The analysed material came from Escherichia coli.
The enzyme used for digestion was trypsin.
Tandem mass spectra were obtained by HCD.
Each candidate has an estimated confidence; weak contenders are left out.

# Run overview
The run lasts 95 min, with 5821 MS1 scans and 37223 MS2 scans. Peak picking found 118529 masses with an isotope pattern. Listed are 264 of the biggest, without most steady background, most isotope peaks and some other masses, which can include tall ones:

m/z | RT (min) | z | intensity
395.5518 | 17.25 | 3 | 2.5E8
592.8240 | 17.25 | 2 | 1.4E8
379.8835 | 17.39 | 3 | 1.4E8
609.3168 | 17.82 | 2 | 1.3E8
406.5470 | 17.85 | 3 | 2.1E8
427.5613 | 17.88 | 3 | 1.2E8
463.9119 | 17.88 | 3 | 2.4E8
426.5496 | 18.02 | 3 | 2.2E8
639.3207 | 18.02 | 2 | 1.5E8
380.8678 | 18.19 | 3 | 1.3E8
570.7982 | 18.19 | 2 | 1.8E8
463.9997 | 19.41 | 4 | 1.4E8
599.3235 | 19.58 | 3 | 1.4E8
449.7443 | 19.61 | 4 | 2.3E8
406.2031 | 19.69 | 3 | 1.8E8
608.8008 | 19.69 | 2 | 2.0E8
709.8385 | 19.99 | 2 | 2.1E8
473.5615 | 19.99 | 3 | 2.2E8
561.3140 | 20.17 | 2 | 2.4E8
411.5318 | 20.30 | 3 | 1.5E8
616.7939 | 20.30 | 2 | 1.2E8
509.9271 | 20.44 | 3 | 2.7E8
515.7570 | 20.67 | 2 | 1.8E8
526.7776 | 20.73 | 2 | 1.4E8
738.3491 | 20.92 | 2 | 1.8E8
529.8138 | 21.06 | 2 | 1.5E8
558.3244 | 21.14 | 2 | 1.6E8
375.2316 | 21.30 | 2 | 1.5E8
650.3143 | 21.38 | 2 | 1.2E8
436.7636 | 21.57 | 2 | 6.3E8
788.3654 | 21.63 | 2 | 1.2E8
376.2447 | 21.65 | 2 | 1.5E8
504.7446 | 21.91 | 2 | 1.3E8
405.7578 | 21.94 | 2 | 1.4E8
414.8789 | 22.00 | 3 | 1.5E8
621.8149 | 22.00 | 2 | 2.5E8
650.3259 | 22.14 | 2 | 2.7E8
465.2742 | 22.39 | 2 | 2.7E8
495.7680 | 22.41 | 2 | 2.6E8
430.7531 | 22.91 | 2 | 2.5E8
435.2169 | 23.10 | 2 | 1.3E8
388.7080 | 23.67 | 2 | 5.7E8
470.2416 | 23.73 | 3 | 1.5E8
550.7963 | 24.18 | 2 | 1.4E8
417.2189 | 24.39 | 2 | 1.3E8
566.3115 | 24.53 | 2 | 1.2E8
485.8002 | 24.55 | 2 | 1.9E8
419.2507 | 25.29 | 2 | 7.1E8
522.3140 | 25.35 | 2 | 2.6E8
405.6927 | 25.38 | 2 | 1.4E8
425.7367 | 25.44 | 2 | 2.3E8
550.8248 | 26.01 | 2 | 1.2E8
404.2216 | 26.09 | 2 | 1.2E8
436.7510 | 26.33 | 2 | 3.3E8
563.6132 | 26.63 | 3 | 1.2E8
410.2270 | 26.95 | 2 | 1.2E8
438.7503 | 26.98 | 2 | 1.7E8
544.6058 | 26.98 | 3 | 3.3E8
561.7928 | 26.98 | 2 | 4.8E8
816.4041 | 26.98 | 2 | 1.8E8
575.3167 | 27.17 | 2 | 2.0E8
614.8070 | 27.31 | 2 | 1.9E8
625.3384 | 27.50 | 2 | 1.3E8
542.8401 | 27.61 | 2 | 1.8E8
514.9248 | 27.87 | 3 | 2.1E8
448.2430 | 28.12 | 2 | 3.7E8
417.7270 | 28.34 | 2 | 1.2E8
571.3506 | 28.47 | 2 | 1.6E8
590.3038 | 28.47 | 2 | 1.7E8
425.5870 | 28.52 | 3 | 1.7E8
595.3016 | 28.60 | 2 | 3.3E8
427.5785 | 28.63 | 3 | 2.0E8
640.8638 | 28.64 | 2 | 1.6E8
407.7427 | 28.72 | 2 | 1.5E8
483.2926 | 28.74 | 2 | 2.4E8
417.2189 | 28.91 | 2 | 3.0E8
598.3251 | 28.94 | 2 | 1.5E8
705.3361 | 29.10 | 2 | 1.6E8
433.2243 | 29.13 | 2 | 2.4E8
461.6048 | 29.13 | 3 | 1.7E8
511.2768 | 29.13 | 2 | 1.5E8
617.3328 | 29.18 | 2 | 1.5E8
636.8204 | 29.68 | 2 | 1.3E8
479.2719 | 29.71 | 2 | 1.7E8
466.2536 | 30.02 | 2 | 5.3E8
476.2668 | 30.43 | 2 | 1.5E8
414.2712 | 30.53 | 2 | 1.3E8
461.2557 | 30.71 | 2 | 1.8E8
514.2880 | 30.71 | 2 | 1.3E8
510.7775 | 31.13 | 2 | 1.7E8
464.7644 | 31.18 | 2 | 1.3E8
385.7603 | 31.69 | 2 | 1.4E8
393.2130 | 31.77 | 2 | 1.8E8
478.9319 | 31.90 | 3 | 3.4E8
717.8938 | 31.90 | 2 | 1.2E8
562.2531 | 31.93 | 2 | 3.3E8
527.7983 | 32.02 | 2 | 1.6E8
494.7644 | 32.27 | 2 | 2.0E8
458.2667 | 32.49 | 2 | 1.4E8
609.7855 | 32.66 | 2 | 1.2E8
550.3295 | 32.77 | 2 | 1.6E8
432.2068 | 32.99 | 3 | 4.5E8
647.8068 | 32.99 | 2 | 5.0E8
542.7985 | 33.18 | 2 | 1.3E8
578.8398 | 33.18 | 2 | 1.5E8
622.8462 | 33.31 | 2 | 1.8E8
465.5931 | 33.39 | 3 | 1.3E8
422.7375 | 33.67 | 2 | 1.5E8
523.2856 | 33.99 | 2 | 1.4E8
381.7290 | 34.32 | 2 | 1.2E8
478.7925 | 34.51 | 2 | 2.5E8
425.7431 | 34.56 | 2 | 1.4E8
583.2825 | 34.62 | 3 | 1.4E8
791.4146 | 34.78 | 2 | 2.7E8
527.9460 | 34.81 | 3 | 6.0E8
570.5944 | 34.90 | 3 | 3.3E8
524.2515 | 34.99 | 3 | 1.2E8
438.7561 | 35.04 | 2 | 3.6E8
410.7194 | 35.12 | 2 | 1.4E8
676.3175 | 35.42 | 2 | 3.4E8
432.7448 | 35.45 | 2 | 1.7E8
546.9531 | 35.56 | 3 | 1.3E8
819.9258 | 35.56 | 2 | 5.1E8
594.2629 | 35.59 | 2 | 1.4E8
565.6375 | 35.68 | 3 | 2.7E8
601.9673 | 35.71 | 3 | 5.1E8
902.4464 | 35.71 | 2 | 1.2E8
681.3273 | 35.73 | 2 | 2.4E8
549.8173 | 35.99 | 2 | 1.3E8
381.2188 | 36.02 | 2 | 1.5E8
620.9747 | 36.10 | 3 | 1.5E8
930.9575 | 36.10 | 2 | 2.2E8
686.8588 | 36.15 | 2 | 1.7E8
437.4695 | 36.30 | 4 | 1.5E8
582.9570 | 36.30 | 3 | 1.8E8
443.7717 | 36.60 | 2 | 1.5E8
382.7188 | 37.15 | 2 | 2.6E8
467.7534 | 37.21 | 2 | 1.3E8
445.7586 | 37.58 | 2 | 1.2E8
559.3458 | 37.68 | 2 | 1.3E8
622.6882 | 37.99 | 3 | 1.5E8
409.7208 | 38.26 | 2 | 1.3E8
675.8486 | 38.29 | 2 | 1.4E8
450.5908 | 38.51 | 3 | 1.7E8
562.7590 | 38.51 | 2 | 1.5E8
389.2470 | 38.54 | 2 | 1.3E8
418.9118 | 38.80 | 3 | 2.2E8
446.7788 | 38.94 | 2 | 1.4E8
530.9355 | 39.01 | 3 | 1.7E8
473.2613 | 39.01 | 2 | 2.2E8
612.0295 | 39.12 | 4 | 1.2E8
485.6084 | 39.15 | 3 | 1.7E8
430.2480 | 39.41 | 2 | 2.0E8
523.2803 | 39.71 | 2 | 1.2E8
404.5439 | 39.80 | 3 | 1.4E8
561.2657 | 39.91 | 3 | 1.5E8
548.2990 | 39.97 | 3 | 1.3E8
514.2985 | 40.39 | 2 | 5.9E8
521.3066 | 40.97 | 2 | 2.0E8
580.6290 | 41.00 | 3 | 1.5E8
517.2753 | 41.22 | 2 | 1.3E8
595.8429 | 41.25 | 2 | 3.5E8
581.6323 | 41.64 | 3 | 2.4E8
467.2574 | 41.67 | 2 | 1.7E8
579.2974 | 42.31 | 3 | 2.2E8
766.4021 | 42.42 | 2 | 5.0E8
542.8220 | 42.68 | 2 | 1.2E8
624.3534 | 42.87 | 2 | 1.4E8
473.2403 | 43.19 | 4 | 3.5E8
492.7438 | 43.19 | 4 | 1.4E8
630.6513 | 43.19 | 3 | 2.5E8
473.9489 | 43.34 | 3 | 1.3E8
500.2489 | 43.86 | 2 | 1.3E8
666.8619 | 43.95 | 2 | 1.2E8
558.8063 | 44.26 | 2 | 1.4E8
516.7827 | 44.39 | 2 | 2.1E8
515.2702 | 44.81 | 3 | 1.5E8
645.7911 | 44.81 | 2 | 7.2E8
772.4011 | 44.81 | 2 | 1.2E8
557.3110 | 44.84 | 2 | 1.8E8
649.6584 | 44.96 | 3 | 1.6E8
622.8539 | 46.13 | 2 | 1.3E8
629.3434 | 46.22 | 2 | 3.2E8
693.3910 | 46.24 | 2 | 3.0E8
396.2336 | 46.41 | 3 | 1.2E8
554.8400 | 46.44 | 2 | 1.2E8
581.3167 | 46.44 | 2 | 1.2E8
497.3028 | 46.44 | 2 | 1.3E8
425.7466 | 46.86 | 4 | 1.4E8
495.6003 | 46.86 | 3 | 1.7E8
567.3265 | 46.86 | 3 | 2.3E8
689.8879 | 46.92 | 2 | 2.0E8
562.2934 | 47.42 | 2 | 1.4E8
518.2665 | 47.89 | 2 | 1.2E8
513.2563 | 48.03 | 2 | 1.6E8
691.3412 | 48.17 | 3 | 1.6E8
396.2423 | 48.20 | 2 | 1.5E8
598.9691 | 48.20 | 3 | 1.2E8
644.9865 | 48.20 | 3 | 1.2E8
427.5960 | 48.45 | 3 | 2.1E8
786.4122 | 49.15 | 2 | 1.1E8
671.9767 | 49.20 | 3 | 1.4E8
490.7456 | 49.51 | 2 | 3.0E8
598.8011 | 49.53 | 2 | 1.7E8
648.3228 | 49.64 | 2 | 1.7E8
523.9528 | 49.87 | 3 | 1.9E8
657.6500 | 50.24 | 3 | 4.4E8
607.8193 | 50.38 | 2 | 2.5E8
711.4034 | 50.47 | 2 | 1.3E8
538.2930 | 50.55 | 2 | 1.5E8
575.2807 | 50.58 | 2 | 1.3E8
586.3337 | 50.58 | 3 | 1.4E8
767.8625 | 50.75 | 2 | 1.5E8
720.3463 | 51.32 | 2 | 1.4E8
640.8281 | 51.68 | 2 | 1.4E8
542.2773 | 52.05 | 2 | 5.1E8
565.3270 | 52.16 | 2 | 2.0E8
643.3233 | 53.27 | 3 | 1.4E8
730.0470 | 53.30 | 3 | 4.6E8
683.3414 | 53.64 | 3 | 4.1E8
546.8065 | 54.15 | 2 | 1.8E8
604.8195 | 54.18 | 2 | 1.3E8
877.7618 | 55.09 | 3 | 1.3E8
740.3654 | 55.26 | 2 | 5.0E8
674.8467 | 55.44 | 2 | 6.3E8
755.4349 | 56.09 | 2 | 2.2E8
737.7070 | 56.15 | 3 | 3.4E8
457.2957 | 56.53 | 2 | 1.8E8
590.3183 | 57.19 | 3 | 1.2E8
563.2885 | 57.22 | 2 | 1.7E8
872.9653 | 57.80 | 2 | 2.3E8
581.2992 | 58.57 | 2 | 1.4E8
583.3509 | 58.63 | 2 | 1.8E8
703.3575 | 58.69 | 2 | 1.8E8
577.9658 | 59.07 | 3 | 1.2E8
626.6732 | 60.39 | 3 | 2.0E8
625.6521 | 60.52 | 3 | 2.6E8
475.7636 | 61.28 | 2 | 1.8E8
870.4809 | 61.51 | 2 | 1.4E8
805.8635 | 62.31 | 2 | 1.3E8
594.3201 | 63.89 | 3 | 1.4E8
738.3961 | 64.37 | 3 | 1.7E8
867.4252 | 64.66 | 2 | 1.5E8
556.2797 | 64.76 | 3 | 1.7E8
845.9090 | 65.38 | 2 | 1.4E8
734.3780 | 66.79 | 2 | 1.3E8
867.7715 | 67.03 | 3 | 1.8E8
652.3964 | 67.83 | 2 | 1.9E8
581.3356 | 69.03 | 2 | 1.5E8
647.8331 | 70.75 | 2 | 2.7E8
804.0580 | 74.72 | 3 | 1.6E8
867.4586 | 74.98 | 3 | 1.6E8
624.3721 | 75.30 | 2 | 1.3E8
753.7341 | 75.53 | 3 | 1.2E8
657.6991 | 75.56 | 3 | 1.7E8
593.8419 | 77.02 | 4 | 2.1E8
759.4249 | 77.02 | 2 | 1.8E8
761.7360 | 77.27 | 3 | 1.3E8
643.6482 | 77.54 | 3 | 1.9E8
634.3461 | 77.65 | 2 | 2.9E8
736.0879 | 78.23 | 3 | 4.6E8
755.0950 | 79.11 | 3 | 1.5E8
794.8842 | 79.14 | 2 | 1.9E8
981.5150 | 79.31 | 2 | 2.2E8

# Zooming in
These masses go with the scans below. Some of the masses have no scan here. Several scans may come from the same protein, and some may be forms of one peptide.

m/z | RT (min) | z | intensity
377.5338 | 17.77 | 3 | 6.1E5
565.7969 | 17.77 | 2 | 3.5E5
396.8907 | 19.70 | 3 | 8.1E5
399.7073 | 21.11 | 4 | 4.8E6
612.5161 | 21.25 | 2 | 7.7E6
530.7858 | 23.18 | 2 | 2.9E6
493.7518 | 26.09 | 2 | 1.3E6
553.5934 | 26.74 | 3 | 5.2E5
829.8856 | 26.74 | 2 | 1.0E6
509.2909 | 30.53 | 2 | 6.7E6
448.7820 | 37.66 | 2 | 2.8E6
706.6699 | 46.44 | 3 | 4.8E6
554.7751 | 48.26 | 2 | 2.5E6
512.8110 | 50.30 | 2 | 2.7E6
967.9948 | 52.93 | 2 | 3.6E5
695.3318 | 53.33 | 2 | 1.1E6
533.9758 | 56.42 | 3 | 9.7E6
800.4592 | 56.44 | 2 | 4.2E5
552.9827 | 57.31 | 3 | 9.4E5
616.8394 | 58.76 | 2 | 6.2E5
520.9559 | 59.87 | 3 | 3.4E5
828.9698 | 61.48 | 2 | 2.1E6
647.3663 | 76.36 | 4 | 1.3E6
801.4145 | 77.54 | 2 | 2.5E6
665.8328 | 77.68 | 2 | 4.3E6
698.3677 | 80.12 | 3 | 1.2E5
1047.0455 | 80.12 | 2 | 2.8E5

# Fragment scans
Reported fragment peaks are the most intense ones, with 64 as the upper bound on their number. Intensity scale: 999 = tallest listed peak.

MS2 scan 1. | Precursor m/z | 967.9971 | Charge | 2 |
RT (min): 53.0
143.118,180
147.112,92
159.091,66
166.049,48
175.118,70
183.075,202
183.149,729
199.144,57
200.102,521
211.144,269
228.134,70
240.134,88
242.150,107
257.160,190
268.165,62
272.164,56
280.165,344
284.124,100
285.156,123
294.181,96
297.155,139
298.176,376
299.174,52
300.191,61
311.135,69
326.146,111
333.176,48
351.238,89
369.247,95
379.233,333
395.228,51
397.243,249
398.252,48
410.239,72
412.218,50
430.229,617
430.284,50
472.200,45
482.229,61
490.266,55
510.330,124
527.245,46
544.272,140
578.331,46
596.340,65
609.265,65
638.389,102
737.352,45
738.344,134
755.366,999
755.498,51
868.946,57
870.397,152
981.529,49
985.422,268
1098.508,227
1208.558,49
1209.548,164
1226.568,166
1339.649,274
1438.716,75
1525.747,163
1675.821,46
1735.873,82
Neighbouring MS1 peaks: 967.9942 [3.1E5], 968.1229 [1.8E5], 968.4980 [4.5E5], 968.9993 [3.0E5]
Assigned peaks: y1 +K (147.112); y3 +GE (333.176); y4 +P (430.229); y5 +N (544.272); y7 +PN (755.366); y8 +D (870.397); y9 +D (985.422); y10 +I (1098.508); y11 +Q (1226.568); y12 +I (1339.649); y13 +V (1438.716); y14 +S (1525.747); y16 +PI (1735.873); b2 +AQ (200.102); b3 +P (297.155); b4 +I (410.239); b6 +SV (596.340); y4-18 (412.218); y5-17 (527.245); y7-18 (737.352); y7-17 (738.344); y11-18 (1208.558); y11-17 (1209.548); b2-17 (183.075); b6-18 (578.331); internal PI-28 (183.149); internal PI (211.144); internal IQ (242.150); internal PIS-18 (280.165); internal PGE (284.124); internal PIS (298.176); internal ISV (300.191); internal PNN (326.146); internal PISV (397.243); internal QIDD (472.200); internal PISVI (510.330); internal PNNPGE (609.265); internal PISVIQ (638.389)
Likeliest peptide: AQPISVIQIDDPNNPGEK, 99%
Protein: Uncharacterized protein YebY (yebY, P64506)

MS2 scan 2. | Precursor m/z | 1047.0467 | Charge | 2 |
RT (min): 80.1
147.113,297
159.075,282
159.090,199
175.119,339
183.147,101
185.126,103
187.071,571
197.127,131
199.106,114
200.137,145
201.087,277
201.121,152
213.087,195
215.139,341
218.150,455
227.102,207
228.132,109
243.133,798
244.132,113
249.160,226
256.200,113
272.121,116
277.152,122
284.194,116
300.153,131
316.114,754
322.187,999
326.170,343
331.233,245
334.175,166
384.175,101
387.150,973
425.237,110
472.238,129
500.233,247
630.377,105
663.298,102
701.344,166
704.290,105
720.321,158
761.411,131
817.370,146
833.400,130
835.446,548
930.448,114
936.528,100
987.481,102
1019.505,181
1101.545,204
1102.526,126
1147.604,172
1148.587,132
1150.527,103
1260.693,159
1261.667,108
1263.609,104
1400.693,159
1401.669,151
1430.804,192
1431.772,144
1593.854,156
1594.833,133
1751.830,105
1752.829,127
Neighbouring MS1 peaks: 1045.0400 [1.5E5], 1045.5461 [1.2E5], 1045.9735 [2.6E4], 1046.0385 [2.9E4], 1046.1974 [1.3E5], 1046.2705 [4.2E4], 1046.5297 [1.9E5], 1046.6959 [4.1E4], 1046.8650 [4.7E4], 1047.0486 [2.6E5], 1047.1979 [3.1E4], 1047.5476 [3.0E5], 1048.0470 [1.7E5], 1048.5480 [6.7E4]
Assigned peaks: y1 +K (147.113); y2 +A (218.150); y3 +L (331.233); y6 +GEI (630.377); y9 +EEM (1019.505); y10 +K (1147.604); y11 +L (1260.693); y13 +GL (1430.804); y14 +Y (1593.854); b2 +DA (187.071); b3 +E (316.114); b4 +A (387.150); b5 +L (500.233); b6 +Y (663.298); b7 +G (720.321); b8 +L (833.400); y2-18 (200.137); y2-17 (201.121); a2 (159.075); a5 (472.238); internal AEA (272.121); internal GLL (284.194); internal GEI (300.153); internal LYG (334.175)
Likeliest peptide: DAEALYGLLKEEMGEILAK, 99%
Protein: Signal recognition particle receptor FtsY (ftsY, P10121)

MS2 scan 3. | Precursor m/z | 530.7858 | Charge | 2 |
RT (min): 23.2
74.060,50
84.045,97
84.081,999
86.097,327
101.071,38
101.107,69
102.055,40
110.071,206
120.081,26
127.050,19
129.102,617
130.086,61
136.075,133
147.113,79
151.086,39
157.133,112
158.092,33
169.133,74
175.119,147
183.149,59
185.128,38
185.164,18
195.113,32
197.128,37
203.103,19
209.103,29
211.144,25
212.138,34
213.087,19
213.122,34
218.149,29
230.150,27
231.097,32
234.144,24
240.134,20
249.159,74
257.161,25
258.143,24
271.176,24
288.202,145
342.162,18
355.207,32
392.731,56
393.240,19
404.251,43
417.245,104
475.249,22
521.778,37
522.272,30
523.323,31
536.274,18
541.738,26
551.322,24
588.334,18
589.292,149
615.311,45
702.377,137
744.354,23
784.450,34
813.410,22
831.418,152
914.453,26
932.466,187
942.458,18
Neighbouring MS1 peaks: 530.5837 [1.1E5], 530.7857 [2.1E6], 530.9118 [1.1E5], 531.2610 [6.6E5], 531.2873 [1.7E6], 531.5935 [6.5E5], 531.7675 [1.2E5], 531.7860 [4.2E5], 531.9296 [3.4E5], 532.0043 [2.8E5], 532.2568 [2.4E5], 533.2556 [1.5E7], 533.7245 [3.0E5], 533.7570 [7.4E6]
Assigned peaks: y1 +R (175.119); y2 +L (288.202); y3 +E (417.245); y5 +GD (589.292); y6 +L (702.377); y7 +E (831.418); y8 +T (932.466); b2 +KT (230.150); y1-17 (158.092); y2-17 (271.176); y7-18 (813.410); y8-18 (914.453); b2-18 (212.138); b2-17 (213.122); b3-17 (342.162); a1 (101.107); precursor-18^2 (521.778); precursor-17^2 (522.272); immonium T (74.060); immonium E-18 (84.045); immonium K-17 (84.081); immonium L/I (86.097); immonium E (102.055)
Likeliest peptide: KTELGDELR, 99%
Protein: Tail-specific protease (prc, P23865)

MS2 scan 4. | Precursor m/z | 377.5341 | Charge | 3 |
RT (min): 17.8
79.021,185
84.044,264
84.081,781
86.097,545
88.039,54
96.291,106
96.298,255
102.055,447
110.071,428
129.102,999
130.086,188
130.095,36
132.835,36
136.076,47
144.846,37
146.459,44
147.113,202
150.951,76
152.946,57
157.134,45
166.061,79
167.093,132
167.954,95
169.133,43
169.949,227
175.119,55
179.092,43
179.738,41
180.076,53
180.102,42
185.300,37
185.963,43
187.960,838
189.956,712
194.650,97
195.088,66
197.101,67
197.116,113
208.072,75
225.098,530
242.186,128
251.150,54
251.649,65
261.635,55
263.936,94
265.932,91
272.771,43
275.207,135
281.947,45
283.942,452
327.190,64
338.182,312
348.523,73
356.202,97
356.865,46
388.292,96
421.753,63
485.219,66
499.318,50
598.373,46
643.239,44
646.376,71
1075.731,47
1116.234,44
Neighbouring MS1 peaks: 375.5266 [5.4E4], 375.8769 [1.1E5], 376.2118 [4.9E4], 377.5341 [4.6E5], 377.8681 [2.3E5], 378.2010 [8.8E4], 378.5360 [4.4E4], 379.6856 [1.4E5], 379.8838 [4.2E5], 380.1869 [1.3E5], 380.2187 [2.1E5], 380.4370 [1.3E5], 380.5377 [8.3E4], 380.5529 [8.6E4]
Assigned peaks: y1 +K (147.113); y2 +K (275.207); y3 +L (388.292); y3^2 (194.650); y5 +EE (646.376); y8^3 +HLM[Oxidation] (348.523); b2 +SH (225.098); b3 +L (338.182); b4 +M[Oxidation] (485.219); y1-18 (129.102); y1-17 (130.086); y4-18 (499.318); a2 (197.101); precursor-64^3 (356.202); immonium E-18 (84.044); immonium K-17 (84.081); immonium L/I (86.097); immonium E (102.055); immonium H (110.071)
Likeliest peptide: SHLM[Oxidation]EELKK, 99%
Protein: Signal recognition particle receptor FtsY (ftsY, P10121)

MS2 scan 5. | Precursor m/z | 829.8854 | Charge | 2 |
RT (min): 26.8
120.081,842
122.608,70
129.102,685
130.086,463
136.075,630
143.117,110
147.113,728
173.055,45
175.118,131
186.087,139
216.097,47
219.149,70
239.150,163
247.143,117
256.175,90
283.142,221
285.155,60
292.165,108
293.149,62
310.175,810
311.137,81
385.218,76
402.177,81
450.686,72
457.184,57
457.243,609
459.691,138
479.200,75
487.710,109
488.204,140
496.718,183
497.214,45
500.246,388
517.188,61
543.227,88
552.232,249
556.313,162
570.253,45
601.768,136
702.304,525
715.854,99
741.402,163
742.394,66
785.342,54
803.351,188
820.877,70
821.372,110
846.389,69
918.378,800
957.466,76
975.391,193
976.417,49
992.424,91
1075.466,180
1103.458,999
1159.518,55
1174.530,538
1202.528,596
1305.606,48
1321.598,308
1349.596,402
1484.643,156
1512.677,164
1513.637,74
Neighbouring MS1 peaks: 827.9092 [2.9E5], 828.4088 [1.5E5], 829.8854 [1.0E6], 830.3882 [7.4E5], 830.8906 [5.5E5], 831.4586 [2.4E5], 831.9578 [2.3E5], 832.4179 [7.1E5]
Assigned peaks: y1 +K (147.113); y2 +Y (310.175); y3 +F (457.243); y4 +V (556.313); y8 (957.466); y10 +SD (1159.518); b2 +VR (256.175); b3 +E (385.218); b4 +D (500.246); b6 +SD (702.304); b7 +T (803.351); b7^2 (402.177); b8 +D (918.378); b8^2 (459.691); b9 +G (975.391); b9^2 (488.204); b10 +Q (1103.458); b10^2 (552.232); b11 +V (1202.528); b11^2 (601.768); b12 +F (1349.596); y1-18 (129.102); y1-17 (130.086); y2-18 (292.165); y2-17 (293.149); b2-17 (239.150); b5-17 (570.253); b7-18 (785.342); b8-18^2 (450.686); b9-18^2 (479.200); b10-18^2 (543.227); a10 (1075.466); a11 (1174.530); a12 (1321.598); precursor-18^2 (820.877); precursor-17^2 (821.372); internal DG (173.055); internal GQ (186.087); internal VF-28 (219.149); internal VF (247.143); internal FY-28 (283.142); internal GQV (285.155); internal FY (311.137); immonium F (120.081); immonium Y (136.075)
Likeliest peptide: VREDSDTDGQVFYK, 99%
Protein: Tail-specific protease (prc, P23865)

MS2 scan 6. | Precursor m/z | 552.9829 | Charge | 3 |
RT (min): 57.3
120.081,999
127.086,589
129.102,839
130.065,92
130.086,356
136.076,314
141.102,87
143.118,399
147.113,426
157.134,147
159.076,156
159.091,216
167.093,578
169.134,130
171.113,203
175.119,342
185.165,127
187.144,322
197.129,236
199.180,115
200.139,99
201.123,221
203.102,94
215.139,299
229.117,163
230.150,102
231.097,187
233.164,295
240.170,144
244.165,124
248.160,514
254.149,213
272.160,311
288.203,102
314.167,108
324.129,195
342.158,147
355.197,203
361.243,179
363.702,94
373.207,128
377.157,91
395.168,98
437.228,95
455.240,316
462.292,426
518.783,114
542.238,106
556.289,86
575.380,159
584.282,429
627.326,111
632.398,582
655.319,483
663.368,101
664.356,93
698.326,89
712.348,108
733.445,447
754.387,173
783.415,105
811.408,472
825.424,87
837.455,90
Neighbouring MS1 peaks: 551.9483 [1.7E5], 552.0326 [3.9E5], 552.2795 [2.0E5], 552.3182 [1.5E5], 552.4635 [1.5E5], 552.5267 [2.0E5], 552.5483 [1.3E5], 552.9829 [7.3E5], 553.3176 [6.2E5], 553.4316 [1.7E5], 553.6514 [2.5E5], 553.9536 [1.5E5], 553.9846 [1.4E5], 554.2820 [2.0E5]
Assigned peaks: y1 +K (147.113); y2 +T (248.160); y3 +L (361.243); y4 +T (462.292); y5 +I (575.380); y6 +G (632.398); y7 +T (733.445); b1 +[Carbamidomethyl]-L (171.113); b3 +FH (455.240); b4 +E (584.282); b5 +A (655.319); b6 +V (754.387); b7 +G (811.408); y1-18 (129.102); y1-17 (130.086); y2-18 (230.150); b3-18 (437.228); a1 (143.118); a4 (556.289); a5 (627.326); a7 (783.415); internal TG (159.076); internal LT-28 (187.144); internal LT-18 (197.129); internal LT (215.139); internal GLT-18 (254.149); internal GLT (272.160); internal TGIT (373.207); immonium F (120.081)
Likeliest peptide: [Carbamidomethyl]-LFHEAVGLTGITLTK, 85%
Protein: Signal recognition particle receptor FtsY (ftsY, P10121)

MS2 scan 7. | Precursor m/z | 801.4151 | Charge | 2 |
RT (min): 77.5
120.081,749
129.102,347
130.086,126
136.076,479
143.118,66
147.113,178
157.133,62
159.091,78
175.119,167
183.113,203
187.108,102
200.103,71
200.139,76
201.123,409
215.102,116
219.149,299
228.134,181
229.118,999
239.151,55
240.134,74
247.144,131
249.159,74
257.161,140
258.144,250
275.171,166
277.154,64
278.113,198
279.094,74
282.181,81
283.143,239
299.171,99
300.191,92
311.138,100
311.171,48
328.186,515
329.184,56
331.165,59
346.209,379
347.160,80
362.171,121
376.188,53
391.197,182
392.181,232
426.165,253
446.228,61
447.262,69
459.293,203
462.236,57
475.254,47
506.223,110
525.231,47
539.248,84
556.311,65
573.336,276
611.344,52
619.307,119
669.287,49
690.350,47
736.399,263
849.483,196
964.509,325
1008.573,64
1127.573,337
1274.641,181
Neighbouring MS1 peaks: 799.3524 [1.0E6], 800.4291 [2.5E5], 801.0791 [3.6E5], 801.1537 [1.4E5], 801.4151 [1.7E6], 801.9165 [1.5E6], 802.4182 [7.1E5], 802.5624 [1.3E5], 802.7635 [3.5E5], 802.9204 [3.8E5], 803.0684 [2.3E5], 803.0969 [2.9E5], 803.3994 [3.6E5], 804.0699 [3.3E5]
Assigned peaks: y1 +K (147.113); y2 +Q (275.171); y3 +A (346.209); y4 +L (459.293); y5 +N (573.336); y6 +Y (736.399); y7 +L (849.483); y8 +D (964.509); y9 +Y (1127.573); y10 +F (1274.641); b2 +LD (229.118); b3 +V (328.186); b4 +F (475.254); y1-18 (129.102); y1-17 (130.086); y2-18 (257.161); y2-17 (258.144); y3-17 (329.184); y5-17 (556.311); a2 (201.123); a3 (300.191); a4 (447.262); internal DV-28 (187.108); internal AQ (200.103); internal NL-28 (200.139); internal DV (215.102); internal VF-28 (219.149); internal NL (228.134); internal VF (247.144); internal LY-28 (249.159); internal LY (277.154); internal YN (278.113); internal FY-28 (283.143); internal NLA (299.171); internal FY (311.138); internal DVF (362.171); internal LYN (391.197); internal YDL (392.181); internal FYD (426.165); internal YNLA (462.236); internal DLYN (506.223); internal DVFY (525.231); internal FYDL (539.248); immonium F (120.081); immonium Y (136.076)
Likeliest peptide: LDVFYDLYNLAQK, 99%
Protein: Tail-specific protease (prc, P23865)

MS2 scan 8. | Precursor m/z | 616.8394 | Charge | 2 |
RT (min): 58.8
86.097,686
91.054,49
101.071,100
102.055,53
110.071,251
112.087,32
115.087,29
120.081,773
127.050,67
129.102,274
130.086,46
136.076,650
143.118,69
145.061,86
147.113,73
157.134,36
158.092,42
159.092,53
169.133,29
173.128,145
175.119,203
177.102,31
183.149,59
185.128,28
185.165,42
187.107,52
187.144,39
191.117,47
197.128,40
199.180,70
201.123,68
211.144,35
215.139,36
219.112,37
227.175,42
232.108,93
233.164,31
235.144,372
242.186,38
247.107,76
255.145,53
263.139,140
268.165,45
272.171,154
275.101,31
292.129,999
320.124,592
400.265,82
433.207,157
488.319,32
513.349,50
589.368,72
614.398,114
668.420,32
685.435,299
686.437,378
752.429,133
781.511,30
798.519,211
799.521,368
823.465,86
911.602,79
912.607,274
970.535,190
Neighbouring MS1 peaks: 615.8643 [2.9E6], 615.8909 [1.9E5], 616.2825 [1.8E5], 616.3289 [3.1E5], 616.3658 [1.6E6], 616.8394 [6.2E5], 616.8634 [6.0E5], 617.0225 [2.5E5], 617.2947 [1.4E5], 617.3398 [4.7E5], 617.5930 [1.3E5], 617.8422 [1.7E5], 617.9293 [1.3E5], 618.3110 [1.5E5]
Assigned peaks: y1 +R (175.119); y4 +VTI (488.319); y5 +T (589.368); y6 +Y (752.429); y7 +A (823.465); y8 +F (970.535); b2 +YV (263.139); y1-17 (158.092); a2 (235.144); immonium L/I (86.097); immonium R-17 (112.087); immonium F (120.081); immonium Y (136.076)
Likeliest peptide: YVFAYTVTIR, 99%
Protein: Protein ApaG (apaG, P62674)

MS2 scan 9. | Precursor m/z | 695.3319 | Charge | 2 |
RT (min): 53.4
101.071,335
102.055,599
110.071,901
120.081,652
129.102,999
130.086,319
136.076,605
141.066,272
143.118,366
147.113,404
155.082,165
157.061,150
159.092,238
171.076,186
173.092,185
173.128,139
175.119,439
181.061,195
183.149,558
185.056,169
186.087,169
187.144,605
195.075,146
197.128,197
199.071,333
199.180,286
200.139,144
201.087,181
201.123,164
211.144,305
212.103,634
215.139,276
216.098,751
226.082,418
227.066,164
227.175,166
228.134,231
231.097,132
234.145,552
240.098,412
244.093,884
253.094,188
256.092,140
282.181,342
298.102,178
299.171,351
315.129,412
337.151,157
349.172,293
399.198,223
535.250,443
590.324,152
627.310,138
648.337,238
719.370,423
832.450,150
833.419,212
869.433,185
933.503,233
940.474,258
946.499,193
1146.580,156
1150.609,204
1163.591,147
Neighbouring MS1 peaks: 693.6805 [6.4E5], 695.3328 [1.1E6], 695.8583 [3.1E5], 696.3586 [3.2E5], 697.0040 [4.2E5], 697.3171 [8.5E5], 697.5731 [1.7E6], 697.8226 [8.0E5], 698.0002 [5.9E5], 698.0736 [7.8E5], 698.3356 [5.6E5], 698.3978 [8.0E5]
Assigned peaks: y1 +K (147.113); y2 +S (234.145); y3 +D (349.172); y4 +W (535.250); y5 +L (648.337); y6 +A (719.370); y7 +N (833.419); y8 +L (946.499); y10 +AE (1146.580); b2 +NE (244.093); b3 +A (315.129); y1-18 (129.102); y1-17 (130.086); b2-18 (226.082); b2-17 (227.066); b3-17 (298.102); a2 (216.098); internal LNA (299.171); immonium E (102.055); immonium W (159.092)
Likeliest peptide: NEAELNALWDSK, 90%
Protein: Tail-specific protease (prc, P23865)

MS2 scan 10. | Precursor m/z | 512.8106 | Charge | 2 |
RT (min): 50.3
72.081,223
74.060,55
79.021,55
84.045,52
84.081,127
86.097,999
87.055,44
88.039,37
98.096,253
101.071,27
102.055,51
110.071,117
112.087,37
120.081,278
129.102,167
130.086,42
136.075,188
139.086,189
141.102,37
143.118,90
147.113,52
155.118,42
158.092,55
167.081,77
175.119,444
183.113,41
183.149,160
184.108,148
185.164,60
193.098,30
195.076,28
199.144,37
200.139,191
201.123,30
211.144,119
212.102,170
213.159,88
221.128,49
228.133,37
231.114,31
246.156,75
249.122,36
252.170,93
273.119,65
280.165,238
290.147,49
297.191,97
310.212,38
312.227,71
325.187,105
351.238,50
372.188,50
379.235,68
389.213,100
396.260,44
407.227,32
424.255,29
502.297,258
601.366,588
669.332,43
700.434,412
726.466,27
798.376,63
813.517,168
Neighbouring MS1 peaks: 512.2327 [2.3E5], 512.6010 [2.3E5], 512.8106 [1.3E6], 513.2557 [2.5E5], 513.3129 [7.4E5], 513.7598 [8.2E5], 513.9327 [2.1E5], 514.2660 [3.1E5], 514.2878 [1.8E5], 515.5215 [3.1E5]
Assigned peaks: y1 +R (175.119); y2 +D (290.147); y3 +V (389.213); y4 +L (502.297); y5 +V (601.366); y6 +V (700.434); y7 +L (813.517); b2 +[Carbamidomethyl]-GP (212.102); b3 +L (325.187); b4 +V (424.255); y1-17 (158.092); y2-17 (273.119); y3-17 (372.188); a1 (87.055); a2 (184.108); a3 (297.191); a4 (396.260); internal PL-28 (183.149); internal LV-28 (185.164); internal VV (199.144); internal PL (211.144); internal LV (213.159); internal PLV (310.212); internal LVV (312.227); immonium V (72.081); immonium L/I (86.097); immonium D (88.039); immonium R-17 (112.087)
Likeliest peptide: [Carbamidomethyl]-GPLVVLVDR, 70%
Protein: Tail-specific protease (prc, P23865), if the peptide is right

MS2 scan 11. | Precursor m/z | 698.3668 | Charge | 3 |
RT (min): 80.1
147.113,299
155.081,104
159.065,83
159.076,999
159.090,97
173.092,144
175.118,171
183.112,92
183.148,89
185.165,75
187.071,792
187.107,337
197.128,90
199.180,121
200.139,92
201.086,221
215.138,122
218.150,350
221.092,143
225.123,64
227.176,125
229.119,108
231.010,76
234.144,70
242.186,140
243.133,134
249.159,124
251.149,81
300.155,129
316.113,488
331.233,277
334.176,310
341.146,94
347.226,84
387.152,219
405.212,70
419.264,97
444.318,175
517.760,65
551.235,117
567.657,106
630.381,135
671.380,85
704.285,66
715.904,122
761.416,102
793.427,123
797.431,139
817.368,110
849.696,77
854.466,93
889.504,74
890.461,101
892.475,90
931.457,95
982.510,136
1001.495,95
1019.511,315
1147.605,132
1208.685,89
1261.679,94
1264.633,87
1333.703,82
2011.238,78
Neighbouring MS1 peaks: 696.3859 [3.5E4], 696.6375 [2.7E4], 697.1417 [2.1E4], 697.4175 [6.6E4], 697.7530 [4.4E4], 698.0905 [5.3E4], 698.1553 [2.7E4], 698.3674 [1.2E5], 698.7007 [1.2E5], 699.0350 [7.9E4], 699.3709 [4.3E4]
Same neutral mass as scan 2, at another charge and at about the same time. The peaks in common include that scan's b3, b4, y1, y2, y3, y6, y9 and y10.
Assigned peaks: y1 +K (147.113); y2 +A (218.150); y3 +L (331.233); y4 +I (444.318); y6 +GE (630.381); y7 +M (761.416); y8 +E (890.461); y9 +E (1019.511); y10 +K (1147.605); y13^2 +GLL (715.904); y14^2 +Y (797.431); b2 +DA (187.071); b3 +E (316.113); b4 +A (387.152); y2-18 (200.139); y9-18 (1001.495); a2 (159.076); internal AE-28 (173.092); internal LL-28 (199.180); internal AE (201.086); internal EI-28 (215.138); internal YG (221.092); internal EI-18 (225.123); internal LL (227.176); internal LK (242.186); internal EI (243.133); internal GEI (300.155); internal LYG (334.176); internal ALYG (405.212)
Likeliest peptide: DAEALYGLLKEEMGEILAK, 99%
Protein: Signal recognition particle receptor FtsY (ftsY, P10121)

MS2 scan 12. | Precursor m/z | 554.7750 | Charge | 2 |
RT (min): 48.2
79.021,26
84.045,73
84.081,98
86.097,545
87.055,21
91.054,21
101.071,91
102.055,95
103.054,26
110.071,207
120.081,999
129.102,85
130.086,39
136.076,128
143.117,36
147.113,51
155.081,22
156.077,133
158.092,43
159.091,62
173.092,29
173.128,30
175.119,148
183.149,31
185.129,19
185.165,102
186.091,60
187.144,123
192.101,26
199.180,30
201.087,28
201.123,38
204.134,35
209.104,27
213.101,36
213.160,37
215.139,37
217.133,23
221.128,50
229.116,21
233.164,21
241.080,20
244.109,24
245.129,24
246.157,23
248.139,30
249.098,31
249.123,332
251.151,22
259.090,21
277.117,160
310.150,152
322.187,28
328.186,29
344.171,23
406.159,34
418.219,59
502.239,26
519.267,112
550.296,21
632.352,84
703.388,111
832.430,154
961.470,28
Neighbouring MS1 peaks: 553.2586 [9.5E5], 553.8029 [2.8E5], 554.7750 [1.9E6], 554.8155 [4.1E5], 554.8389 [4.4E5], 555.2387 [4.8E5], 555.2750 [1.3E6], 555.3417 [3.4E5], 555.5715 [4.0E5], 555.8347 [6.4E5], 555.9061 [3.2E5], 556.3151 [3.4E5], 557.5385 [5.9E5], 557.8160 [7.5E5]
Assigned peaks: y1 +R (175.119); y3 +GW (418.219); y4 +T (519.267); y5 +L (632.352); y6 +A (703.388); y7 +E (832.430); y8 +E (961.470); b2 +FE (277.117); b3 +E (406.159); y1-17 (158.092); y2-17 (344.171); y4-17 (502.239); a2 (249.123); internal EA-28 (173.092); internal AL (185.129); internal LT-28 (187.144); internal EA (201.087); internal LT (215.139); internal EE-18 (241.080); internal GW (244.109); internal EE (259.090); immonium E-18 (84.045); immonium L/I (86.097); immonium E (102.055); immonium F (120.081); immonium W (159.091)
Likeliest peptide: FEEALTGWR, 99%
Protein: Transcriptional regulatory protein DcuR (dcuR, P0AD02)

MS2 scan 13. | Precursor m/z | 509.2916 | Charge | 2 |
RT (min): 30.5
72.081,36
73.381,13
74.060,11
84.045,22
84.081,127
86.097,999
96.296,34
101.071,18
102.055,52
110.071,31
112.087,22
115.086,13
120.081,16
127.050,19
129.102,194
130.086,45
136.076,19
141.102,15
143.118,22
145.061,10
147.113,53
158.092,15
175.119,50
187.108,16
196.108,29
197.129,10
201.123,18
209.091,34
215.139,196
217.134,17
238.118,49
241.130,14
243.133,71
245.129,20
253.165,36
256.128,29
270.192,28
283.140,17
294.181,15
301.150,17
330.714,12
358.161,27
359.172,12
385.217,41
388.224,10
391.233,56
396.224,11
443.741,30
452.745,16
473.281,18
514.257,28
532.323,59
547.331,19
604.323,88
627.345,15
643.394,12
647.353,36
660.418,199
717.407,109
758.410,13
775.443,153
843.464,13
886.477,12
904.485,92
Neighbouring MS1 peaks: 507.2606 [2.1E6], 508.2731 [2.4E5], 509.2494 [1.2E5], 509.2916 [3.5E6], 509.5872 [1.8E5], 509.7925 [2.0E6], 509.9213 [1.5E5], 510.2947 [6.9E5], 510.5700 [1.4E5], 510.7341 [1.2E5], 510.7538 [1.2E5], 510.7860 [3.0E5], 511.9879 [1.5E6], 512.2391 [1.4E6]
Assigned peaks: y1 +K (147.113); y2 +F (294.181); y3 +P (391.233); y4 +R (547.331); y5 +L (660.418); y5^2 (330.714); y6 +D (775.443); y6^2 (388.224); y7 +E (904.485); y7^2 (452.745); b2 +IE (243.133); b3 +D (358.161); b5 +LR (627.345); y1-18 (129.102); y1-17 (130.086); y5-17 (643.394); y6-17 (758.410); y7-18 (886.477); y7-18^2 (443.741); a2 (215.139); internal PF-28 (217.134); internal PF (245.129); internal LR (270.192); internal DLR (385.217); immonium E-18 (84.045); immonium K-17 (84.081); immonium L/I (86.097); immonium E (102.055); immonium R-17 (112.087); immonium F (120.081)
Likeliest peptide: IEDLRPFK, 99%
Protein: Signal recognition particle receptor FtsY (ftsY, P10121)

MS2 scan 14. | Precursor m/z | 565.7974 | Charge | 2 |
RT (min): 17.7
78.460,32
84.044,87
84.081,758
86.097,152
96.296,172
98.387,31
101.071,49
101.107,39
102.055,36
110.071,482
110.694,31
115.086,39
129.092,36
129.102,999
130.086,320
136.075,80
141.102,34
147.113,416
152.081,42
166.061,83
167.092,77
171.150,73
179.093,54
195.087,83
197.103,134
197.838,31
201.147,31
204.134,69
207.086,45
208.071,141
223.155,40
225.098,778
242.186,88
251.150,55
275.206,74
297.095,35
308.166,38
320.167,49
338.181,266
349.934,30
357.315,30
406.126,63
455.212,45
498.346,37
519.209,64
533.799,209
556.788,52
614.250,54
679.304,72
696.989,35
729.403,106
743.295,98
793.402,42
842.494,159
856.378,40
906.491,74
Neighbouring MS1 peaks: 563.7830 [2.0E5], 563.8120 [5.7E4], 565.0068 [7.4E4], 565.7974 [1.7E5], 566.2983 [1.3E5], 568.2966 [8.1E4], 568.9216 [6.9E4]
The same neutral mass as scan 4, in a different charge state and at about the same time. Recurring here: that scan's b2, b3, y1 and y2.
Assigned peaks: y1 +K (147.113); y2 +K (275.206); y6 (793.402); y7 +L (906.491); b2 +SH (225.098); b3 +L (338.181); b5 +M[Oxidation]E (614.250); b6 +E (743.295); b7 +L (856.378); y1-18 (129.102); y1-17 (130.086); y7-64 (842.494); b2-18 (207.086); b3-18 (320.167); b6-64 (679.304); a2 (197.103); precursor-64^2 (533.799); precursor-18^2 (556.788); internal HL-28 (223.155); internal LK (242.186); internal HL (251.150); internal M[Oxidation]EE (406.126); internal LM[Oxidation]EE (519.209); immonium E-18 (84.044); immonium K-17 (84.081); immonium L/I (86.097); immonium K (101.107); immonium E (102.055); immonium H (110.071)
Likeliest peptide: SHLM[Oxidation]EELKK, 99%
Protein: Signal recognition particle receptor FtsY (ftsY, P10121)

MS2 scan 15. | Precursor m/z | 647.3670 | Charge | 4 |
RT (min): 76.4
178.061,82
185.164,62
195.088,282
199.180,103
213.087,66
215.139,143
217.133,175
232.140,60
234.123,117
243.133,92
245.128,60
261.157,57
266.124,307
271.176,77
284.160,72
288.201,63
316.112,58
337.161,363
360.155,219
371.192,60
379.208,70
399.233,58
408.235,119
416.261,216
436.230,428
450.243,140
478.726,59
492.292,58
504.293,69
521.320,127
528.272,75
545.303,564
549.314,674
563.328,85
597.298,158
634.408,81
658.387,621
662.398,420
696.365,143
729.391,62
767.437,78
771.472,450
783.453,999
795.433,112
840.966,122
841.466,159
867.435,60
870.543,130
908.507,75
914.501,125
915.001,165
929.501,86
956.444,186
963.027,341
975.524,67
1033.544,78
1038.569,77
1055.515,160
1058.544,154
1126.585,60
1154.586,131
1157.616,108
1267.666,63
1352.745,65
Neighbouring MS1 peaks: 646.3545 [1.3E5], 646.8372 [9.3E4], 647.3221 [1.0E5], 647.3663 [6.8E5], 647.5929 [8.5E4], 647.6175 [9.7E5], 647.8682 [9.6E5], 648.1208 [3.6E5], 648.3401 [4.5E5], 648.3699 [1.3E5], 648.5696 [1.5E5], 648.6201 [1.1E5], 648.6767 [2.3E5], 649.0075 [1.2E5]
Assigned peaks: y2 +IR (288.201); y3 +Q (416.261); y4 +E (545.303); y5 +I (658.387); y6 +L (771.472); y7 +V (870.543); y13^2 (783.453); y14^2 +D (840.966); y15^2 +F (914.501); y16^2 +P (963.027); b2 +GH (195.088); b3 +A (266.124); b4 +A (337.161); b5 +V (436.230); b6 +L (549.314); b7 +L (662.398); y2-17 (271.176); y3-17 (399.233); y4-17 (528.272); y11-17 (1352.745); a5 (408.235); a6 (521.320); internal DP (213.087); internal IE-28 (215.139); internal PF-28 (217.133); internal IE (243.133); internal PF (245.128); internal PFD (360.155); internal IEQ (371.192); internal HAAV (379.208); internal PVRDE (597.298); internal PVRDEV (696.365); y14^2+i (841.466); y15^2+i (915.001)
Likeliest peptide: GHAAVLLPFDPVRDEVVLIEQIR, 99%
Protein: ADP-ribose pyrophosphatase (nudF, P83843)

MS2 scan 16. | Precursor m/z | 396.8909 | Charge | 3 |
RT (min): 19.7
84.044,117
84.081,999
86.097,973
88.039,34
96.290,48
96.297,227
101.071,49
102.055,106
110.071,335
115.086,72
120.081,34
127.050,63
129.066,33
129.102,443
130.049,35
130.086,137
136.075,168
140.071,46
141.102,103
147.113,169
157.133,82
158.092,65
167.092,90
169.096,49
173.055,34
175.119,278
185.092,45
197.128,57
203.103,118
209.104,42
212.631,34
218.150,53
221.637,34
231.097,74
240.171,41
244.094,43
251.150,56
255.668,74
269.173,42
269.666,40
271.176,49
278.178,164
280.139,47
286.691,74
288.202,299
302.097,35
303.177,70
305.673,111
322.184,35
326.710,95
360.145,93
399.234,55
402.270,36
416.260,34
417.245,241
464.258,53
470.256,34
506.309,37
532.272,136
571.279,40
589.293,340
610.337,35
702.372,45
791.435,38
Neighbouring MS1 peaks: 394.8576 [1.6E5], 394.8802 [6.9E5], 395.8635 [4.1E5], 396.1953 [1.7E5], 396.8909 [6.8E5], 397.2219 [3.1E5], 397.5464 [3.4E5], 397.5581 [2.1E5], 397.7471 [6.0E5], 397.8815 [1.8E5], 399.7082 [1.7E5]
Relative to scan 3, this peptide measures about 128.09 Da heavier. Recurring here: scan 3's y1, y2, y3, y5 and y6.
Assigned peaks: y1 +R (175.119); y2 +L (288.202); y3 +E (417.245); y4 +D (532.272); y5 +G (589.293); y6 +L (702.372); b2^2 +KK (129.102); y1-17 (158.092); y2-17 (271.176); y3-18 (399.234); y5-18 (571.279); b2-17 (240.171); b4-17 (470.256); internal GDE (302.097); immonium E-18 (84.044); immonium K-17 (84.081); immonium L/I (86.097); immonium D (88.039); immonium E (102.055)
Likeliest peptide: KKTELGDELR, 99%
Protein: Tail-specific protease (prc, P23865)

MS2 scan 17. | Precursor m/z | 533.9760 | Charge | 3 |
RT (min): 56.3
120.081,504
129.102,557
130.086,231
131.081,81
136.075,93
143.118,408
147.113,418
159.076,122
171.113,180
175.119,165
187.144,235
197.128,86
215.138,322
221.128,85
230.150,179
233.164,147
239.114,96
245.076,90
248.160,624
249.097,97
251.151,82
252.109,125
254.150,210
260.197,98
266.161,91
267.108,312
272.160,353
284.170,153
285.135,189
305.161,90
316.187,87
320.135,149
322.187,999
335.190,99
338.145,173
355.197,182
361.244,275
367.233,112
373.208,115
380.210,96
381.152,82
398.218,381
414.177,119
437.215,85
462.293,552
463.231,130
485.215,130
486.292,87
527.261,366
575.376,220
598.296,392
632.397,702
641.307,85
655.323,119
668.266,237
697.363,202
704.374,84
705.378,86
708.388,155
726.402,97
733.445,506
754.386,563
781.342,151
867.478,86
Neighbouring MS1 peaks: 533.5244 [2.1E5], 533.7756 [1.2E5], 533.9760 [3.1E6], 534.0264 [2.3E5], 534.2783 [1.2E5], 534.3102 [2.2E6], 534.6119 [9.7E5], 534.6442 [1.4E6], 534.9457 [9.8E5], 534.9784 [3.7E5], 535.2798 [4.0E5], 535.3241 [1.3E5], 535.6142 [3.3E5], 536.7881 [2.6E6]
Compared with scan 6, this peptide measures about 57.02 Da lighter. The peaks in common include scan 6's y1, y2, y3, y4, y5, y6 and y7. Moved by the same mass: scan 6's b3 to 398.218, b4 to 527.261, b5 to 598.296, b6 to 697.363, b7 to 754.386.
Assigned peaks: y1 +K (147.113); y2 +T (248.160); y3 +L (361.244); y4 +T (462.293); y5 +I (575.376); y6 +G (632.397); y7 +T (733.445); b3 +LFH (398.218); b4 +E (527.261); b5 +A (598.296); b6 +V (697.363); b7 +G (754.386); b8 +L (867.478); y1-18 (129.102); y1-17 (130.086); y2-18 (230.150); b3-18 (380.210); a2 (233.164); internal TG-28 (131.081); internal AV-28 (143.118); internal TG (159.076); internal AV (171.113); internal LT-28 (187.144); internal LT-18 (197.128); internal LT (215.138); internal HE-28 (239.114); internal HE-18 (249.097); internal GLT-18 (254.150); internal HE (267.108); internal GLT (272.160); internal FH (285.135); internal TLT (316.187); internal HEA-18 (320.135); internal HEA (338.145); internal TGIT (373.208); internal FHE (414.177); internal HEAV (437.215); internal FHEA (485.215); immonium F (120.081)
Likeliest peptide: LFHEAVGLTGITLTK, 99%
Protein: Signal recognition particle receptor FtsY (ftsY, P10121)
Likely also present: NHETGELLATFELK, charge 3, m/z 534.61; its peaks: b2 (252.109); y2 (260.197); b3 (381.152); b6 (668.266); y6 (708.388); b7 (781.342)

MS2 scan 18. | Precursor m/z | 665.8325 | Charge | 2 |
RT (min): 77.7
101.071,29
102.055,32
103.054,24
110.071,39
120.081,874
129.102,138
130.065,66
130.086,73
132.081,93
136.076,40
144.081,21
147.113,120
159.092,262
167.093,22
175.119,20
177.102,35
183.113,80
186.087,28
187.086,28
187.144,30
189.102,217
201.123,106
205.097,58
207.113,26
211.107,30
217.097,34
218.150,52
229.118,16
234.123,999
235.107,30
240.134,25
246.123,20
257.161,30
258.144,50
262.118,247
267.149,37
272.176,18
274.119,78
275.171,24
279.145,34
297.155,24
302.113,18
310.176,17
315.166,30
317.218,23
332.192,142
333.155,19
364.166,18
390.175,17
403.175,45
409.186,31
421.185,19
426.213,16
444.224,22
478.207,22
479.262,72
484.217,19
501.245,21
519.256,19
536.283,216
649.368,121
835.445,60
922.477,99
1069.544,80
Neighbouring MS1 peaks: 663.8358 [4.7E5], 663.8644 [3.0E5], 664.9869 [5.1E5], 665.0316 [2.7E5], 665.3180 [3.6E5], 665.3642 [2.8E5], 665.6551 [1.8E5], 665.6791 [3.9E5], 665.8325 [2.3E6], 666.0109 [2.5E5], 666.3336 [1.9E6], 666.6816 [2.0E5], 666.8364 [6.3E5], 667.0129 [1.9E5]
Assigned peaks: y1 +K (147.113); y2 +Q (275.171); y3 +G (332.192); y4 +F (479.262); y5 +G (536.283); y6 +L (649.368); y7 +W (835.445); y8 +S (922.477); y9 +F (1069.544); b2 +[Carbamidomethyl]-GF (262.118); b3 +F (409.186); y1-18 (129.102); y1-17 (130.086); y2-18 (257.161); y2-17 (258.144); y3-17 (315.166); y5-17 (519.256); b4-18 (478.207); a2 (234.123); internal GF-28 (177.102); internal GQ (186.087); internal GF (205.097); internal FS-28 (207.113); internal FS-18 (217.097); internal FS (235.107); internal SW-28 (246.123); internal SW (274.119); internal FGQ (333.155); internal GFGQ (390.175); internal FSW-18 (403.175); internal FSW (421.185); internal SWLG (444.224); immonium Q (101.071); immonium F (120.081); immonium W (159.092)
Likeliest peptide: [Carbamidomethyl]-GFFSWLGFGQK, 70%
Protein: Signal recognition particle receptor FtsY (ftsY, P10121), if the peptide is right

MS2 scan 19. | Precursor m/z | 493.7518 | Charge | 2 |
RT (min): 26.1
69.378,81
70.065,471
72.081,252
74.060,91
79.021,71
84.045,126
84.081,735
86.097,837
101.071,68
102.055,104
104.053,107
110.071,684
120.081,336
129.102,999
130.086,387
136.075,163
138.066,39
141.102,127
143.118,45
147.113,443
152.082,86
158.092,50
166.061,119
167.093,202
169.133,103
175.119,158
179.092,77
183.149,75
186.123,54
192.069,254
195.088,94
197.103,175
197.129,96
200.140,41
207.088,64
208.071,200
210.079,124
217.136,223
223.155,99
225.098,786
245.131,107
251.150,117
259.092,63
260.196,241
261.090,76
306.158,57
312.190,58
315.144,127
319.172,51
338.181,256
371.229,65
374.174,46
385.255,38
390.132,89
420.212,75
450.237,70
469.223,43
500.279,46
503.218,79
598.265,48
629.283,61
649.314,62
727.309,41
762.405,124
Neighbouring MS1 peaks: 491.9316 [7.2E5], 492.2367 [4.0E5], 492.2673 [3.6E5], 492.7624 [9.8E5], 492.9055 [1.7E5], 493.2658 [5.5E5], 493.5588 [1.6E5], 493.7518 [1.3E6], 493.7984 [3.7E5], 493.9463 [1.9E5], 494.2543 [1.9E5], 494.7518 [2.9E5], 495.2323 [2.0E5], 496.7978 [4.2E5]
Against scan 14, the neutral mass is about 144.09 Da lighter. The peaks in common include scan 14's b2, b3 and y1. Moved by the same mass: scan 14's y7 to 762.405 (y6 here).
Assigned peaks: y1 +K (147.113); y2 +L (260.196); y6 (762.405); y7^2 +H (450.237); b2 +SH (225.098); b3 +L (338.181); b4 +M (469.223); b5 +E (598.265); b6 +E (727.309); y1-18 (129.102); y1-17 (130.086); y3-18 (371.229); b2-18 (207.088); a2 (197.103); internal LME (374.174); internal MEE (390.132); internal LMEE (503.218); immonium E-18 (84.045); immonium K-17 (84.081); immonium L/I (86.097); immonium E (102.055); immonium M (104.053); immonium H (110.071)
Likeliest peptide: SHLMEELK, 99%
Protein: Signal recognition particle receptor FtsY (ftsY, P10121)

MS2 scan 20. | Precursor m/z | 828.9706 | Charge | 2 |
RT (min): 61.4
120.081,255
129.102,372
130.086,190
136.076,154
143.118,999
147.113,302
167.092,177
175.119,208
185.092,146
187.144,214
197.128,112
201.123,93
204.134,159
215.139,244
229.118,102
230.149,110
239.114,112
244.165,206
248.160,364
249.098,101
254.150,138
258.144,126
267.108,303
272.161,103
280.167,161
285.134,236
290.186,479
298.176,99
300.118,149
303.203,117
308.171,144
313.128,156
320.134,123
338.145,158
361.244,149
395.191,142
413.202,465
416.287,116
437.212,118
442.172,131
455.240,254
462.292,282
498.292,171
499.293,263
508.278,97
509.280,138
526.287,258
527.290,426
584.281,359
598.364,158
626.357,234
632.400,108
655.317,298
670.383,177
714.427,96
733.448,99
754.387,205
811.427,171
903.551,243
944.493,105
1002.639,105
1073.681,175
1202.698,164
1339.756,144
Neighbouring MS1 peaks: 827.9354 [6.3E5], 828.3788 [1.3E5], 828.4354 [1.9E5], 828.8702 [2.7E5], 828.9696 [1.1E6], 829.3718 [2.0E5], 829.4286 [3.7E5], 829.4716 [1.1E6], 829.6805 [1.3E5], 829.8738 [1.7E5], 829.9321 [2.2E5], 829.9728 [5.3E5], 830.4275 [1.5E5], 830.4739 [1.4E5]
The same neutral mass as scan 6, at another charge, but 4 min later. Recurring here: that scan's b5, b6, y1, y2, y3, y4, y6 and y7.
Assigned peaks: y1 +K (147.113); y2 +T (248.160); y3 +L (361.244); y4 +T (462.292); y6 +GI (632.400); y7 +T (733.448); y9 +GL (903.551); y12 +EAV (1202.698); y13 +H (1339.756); y13^2 (670.383); b3 +[Carbamidomethyl]-LFH (455.240); b4 +E (584.281); b5 +A (655.317); b6 +V (754.387); y1-18 (129.102); y1-17 (130.086); y2-18 (230.149); a1 (143.118); a2 (290.186); internal LT-28 (187.144); internal LT-18 (197.128); internal LT (215.139); internal HE-28 (239.114); internal HE-18 (249.098); internal GLT-18 (254.150); internal HE (267.108); internal GLT (272.161); internal FH (285.134); internal HEA-18 (320.134); internal HEA (338.145); internal HEAV (437.212); immonium F (120.081)
Likeliest peptide: [Carbamidomethyl]-LFHEAVGLTGITLTK, 70%
Protein: Signal recognition particle receptor FtsY (ftsY, P10121), if the peptide is right

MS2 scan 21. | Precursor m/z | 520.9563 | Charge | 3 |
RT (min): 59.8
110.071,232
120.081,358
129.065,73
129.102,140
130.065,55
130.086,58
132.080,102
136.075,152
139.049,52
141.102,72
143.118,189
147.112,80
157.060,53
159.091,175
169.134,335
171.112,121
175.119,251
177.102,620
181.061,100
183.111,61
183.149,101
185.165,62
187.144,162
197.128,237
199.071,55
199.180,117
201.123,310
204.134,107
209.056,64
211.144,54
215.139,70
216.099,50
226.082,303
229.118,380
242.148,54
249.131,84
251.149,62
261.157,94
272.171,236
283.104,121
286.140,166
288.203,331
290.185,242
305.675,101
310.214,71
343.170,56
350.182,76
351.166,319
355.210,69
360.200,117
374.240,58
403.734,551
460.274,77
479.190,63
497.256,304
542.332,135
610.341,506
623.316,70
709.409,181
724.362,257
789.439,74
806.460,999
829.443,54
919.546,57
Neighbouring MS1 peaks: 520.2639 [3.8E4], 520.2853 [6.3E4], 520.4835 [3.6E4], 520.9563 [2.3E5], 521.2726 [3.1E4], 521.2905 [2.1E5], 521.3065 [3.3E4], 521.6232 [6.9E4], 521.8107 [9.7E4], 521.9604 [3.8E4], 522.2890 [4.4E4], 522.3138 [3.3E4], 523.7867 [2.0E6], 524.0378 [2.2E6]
Assigned peaks: y1 +R (175.119); y3 +NA (360.200); y4 +H (497.256); y4^2 (249.131); y5 +L (610.341); y5^2 (305.675); y6 +V (709.409); y6^2 (355.210); y7 +P (806.460); y7^2 (403.734); y8 +L (919.546); y8^2 (460.274); y3-17 (343.170); y7-17 (789.439); b2-18 (226.082); b3-18 (283.104); a2 (216.099); internal GLD (286.140); internal LPV (310.214); immonium H (110.071)
Likeliest peptide: ENGLDLLPVLHNAR, 99%
Protein: Transcriptional regulatory protein DcuR (dcuR, P0AD02)

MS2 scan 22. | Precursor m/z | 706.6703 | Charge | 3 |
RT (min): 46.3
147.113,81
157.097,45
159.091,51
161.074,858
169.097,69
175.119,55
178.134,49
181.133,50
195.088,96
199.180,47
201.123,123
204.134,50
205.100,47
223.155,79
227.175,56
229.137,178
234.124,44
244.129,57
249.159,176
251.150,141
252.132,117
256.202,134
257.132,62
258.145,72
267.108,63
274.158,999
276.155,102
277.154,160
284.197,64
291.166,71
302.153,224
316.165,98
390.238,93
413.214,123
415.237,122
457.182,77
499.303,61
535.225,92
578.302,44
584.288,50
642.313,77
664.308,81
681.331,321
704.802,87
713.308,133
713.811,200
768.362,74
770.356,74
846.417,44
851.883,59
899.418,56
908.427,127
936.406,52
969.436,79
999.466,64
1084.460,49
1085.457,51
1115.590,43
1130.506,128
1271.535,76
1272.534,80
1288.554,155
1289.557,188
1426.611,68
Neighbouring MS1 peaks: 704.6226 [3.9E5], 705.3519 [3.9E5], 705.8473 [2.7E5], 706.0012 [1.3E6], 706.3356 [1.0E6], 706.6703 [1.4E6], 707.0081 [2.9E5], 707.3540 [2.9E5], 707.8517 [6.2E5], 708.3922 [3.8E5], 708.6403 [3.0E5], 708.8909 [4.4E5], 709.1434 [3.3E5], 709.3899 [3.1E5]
Assigned peaks: y1 +K (147.113); y2 +E (276.155); y6 (664.308); b2 +GV (157.097); b3 +T (258.145)
Likeliest peptide: GVTPDIIMPTGNEETETGEK, 50% / PRWTPM[Oxidation]NLHQAQNHDEK, 10%
Protein: Tail-specific protease (prc, P23865), if the peptide is right

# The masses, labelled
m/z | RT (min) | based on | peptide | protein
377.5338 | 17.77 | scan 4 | SHLM[Oxidation]EELKK | ftsY
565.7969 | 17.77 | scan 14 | SHLM[Oxidation]EELKK | ftsY
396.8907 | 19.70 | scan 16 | KKTELGDELR | prc
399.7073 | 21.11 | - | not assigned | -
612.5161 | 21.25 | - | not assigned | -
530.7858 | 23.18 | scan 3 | KTELGDELR | prc
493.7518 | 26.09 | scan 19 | SHLMEELK | ftsY
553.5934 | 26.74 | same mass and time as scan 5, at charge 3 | VREDSDTDGQVFYK | prc
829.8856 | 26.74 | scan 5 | VREDSDTDGQVFYK | prc
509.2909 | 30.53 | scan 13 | IEDLRPFK | ftsY
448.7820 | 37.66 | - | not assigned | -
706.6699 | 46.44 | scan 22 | GVTPDIIMPTGNEETETGEK (uncertain) | prc, if the peptide is right
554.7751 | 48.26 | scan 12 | FEEALTGWR | dcuR
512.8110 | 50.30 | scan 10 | [Carbamidomethyl]-GPLVVLVDR (uncertain) | prc, if the peptide is right
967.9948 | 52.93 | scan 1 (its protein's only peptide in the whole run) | AQPISVIQIDDPNNPGEK | yebY (rests on one peptide)
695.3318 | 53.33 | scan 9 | NEAELNALWDSK | prc
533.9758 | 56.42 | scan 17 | LFHEAVGLTGITLTK | ftsY
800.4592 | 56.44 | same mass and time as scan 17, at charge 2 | LFHEAVGLTGITLTK | ftsY
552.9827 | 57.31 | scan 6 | [Carbamidomethyl]-LFHEAVGLTGITLTK | ftsY
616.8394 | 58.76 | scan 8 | YVFAYTVTIR | apaG
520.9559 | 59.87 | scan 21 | ENGLDLLPVLHNAR | dcuR
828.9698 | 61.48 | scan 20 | [Carbamidomethyl]-LFHEAVGLTGITLTK (uncertain) | ftsY, if the peptide is right
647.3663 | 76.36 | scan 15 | GHAAVLLPFDPVRDEVVLIEQIR | nudF
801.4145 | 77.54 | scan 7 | LDVFYDLYNLAQK | prc
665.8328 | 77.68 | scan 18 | [Carbamidomethyl]-GFFSWLGFGQK (uncertain) | ftsY, if the peptide is right
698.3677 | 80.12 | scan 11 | DAEALYGLLKEEMGEILAK | ftsY
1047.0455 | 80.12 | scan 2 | DAEALYGLLKEEMGEILAK | ftsY

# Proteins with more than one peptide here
- Scans 2, 4, 6, 11, 13, 14, 17 and 19: 5 peptides of Signal recognition particle receptor FtsY (ftsY, P10121). These scans cover residues 263-281, 391-399, 433-447 and 477-484 of its 497 residues. Scans 18 and 20 may belong here too.
- Scans 3, 5, 7, 9 and 16: 5 peptides of Tail-specific protease (prc, P23865). These scans cover residues 96-105, 109-121, 158-169 and 426-439 of its 682 residues. Scans 10 and 22 may belong here too.
- Scans 12 and 21: 2 peptides of Transcriptional regulatory protein DcuR (dcuR, P0AD02). These scans cover residues 62-75 and 113-121 of its 239 residues.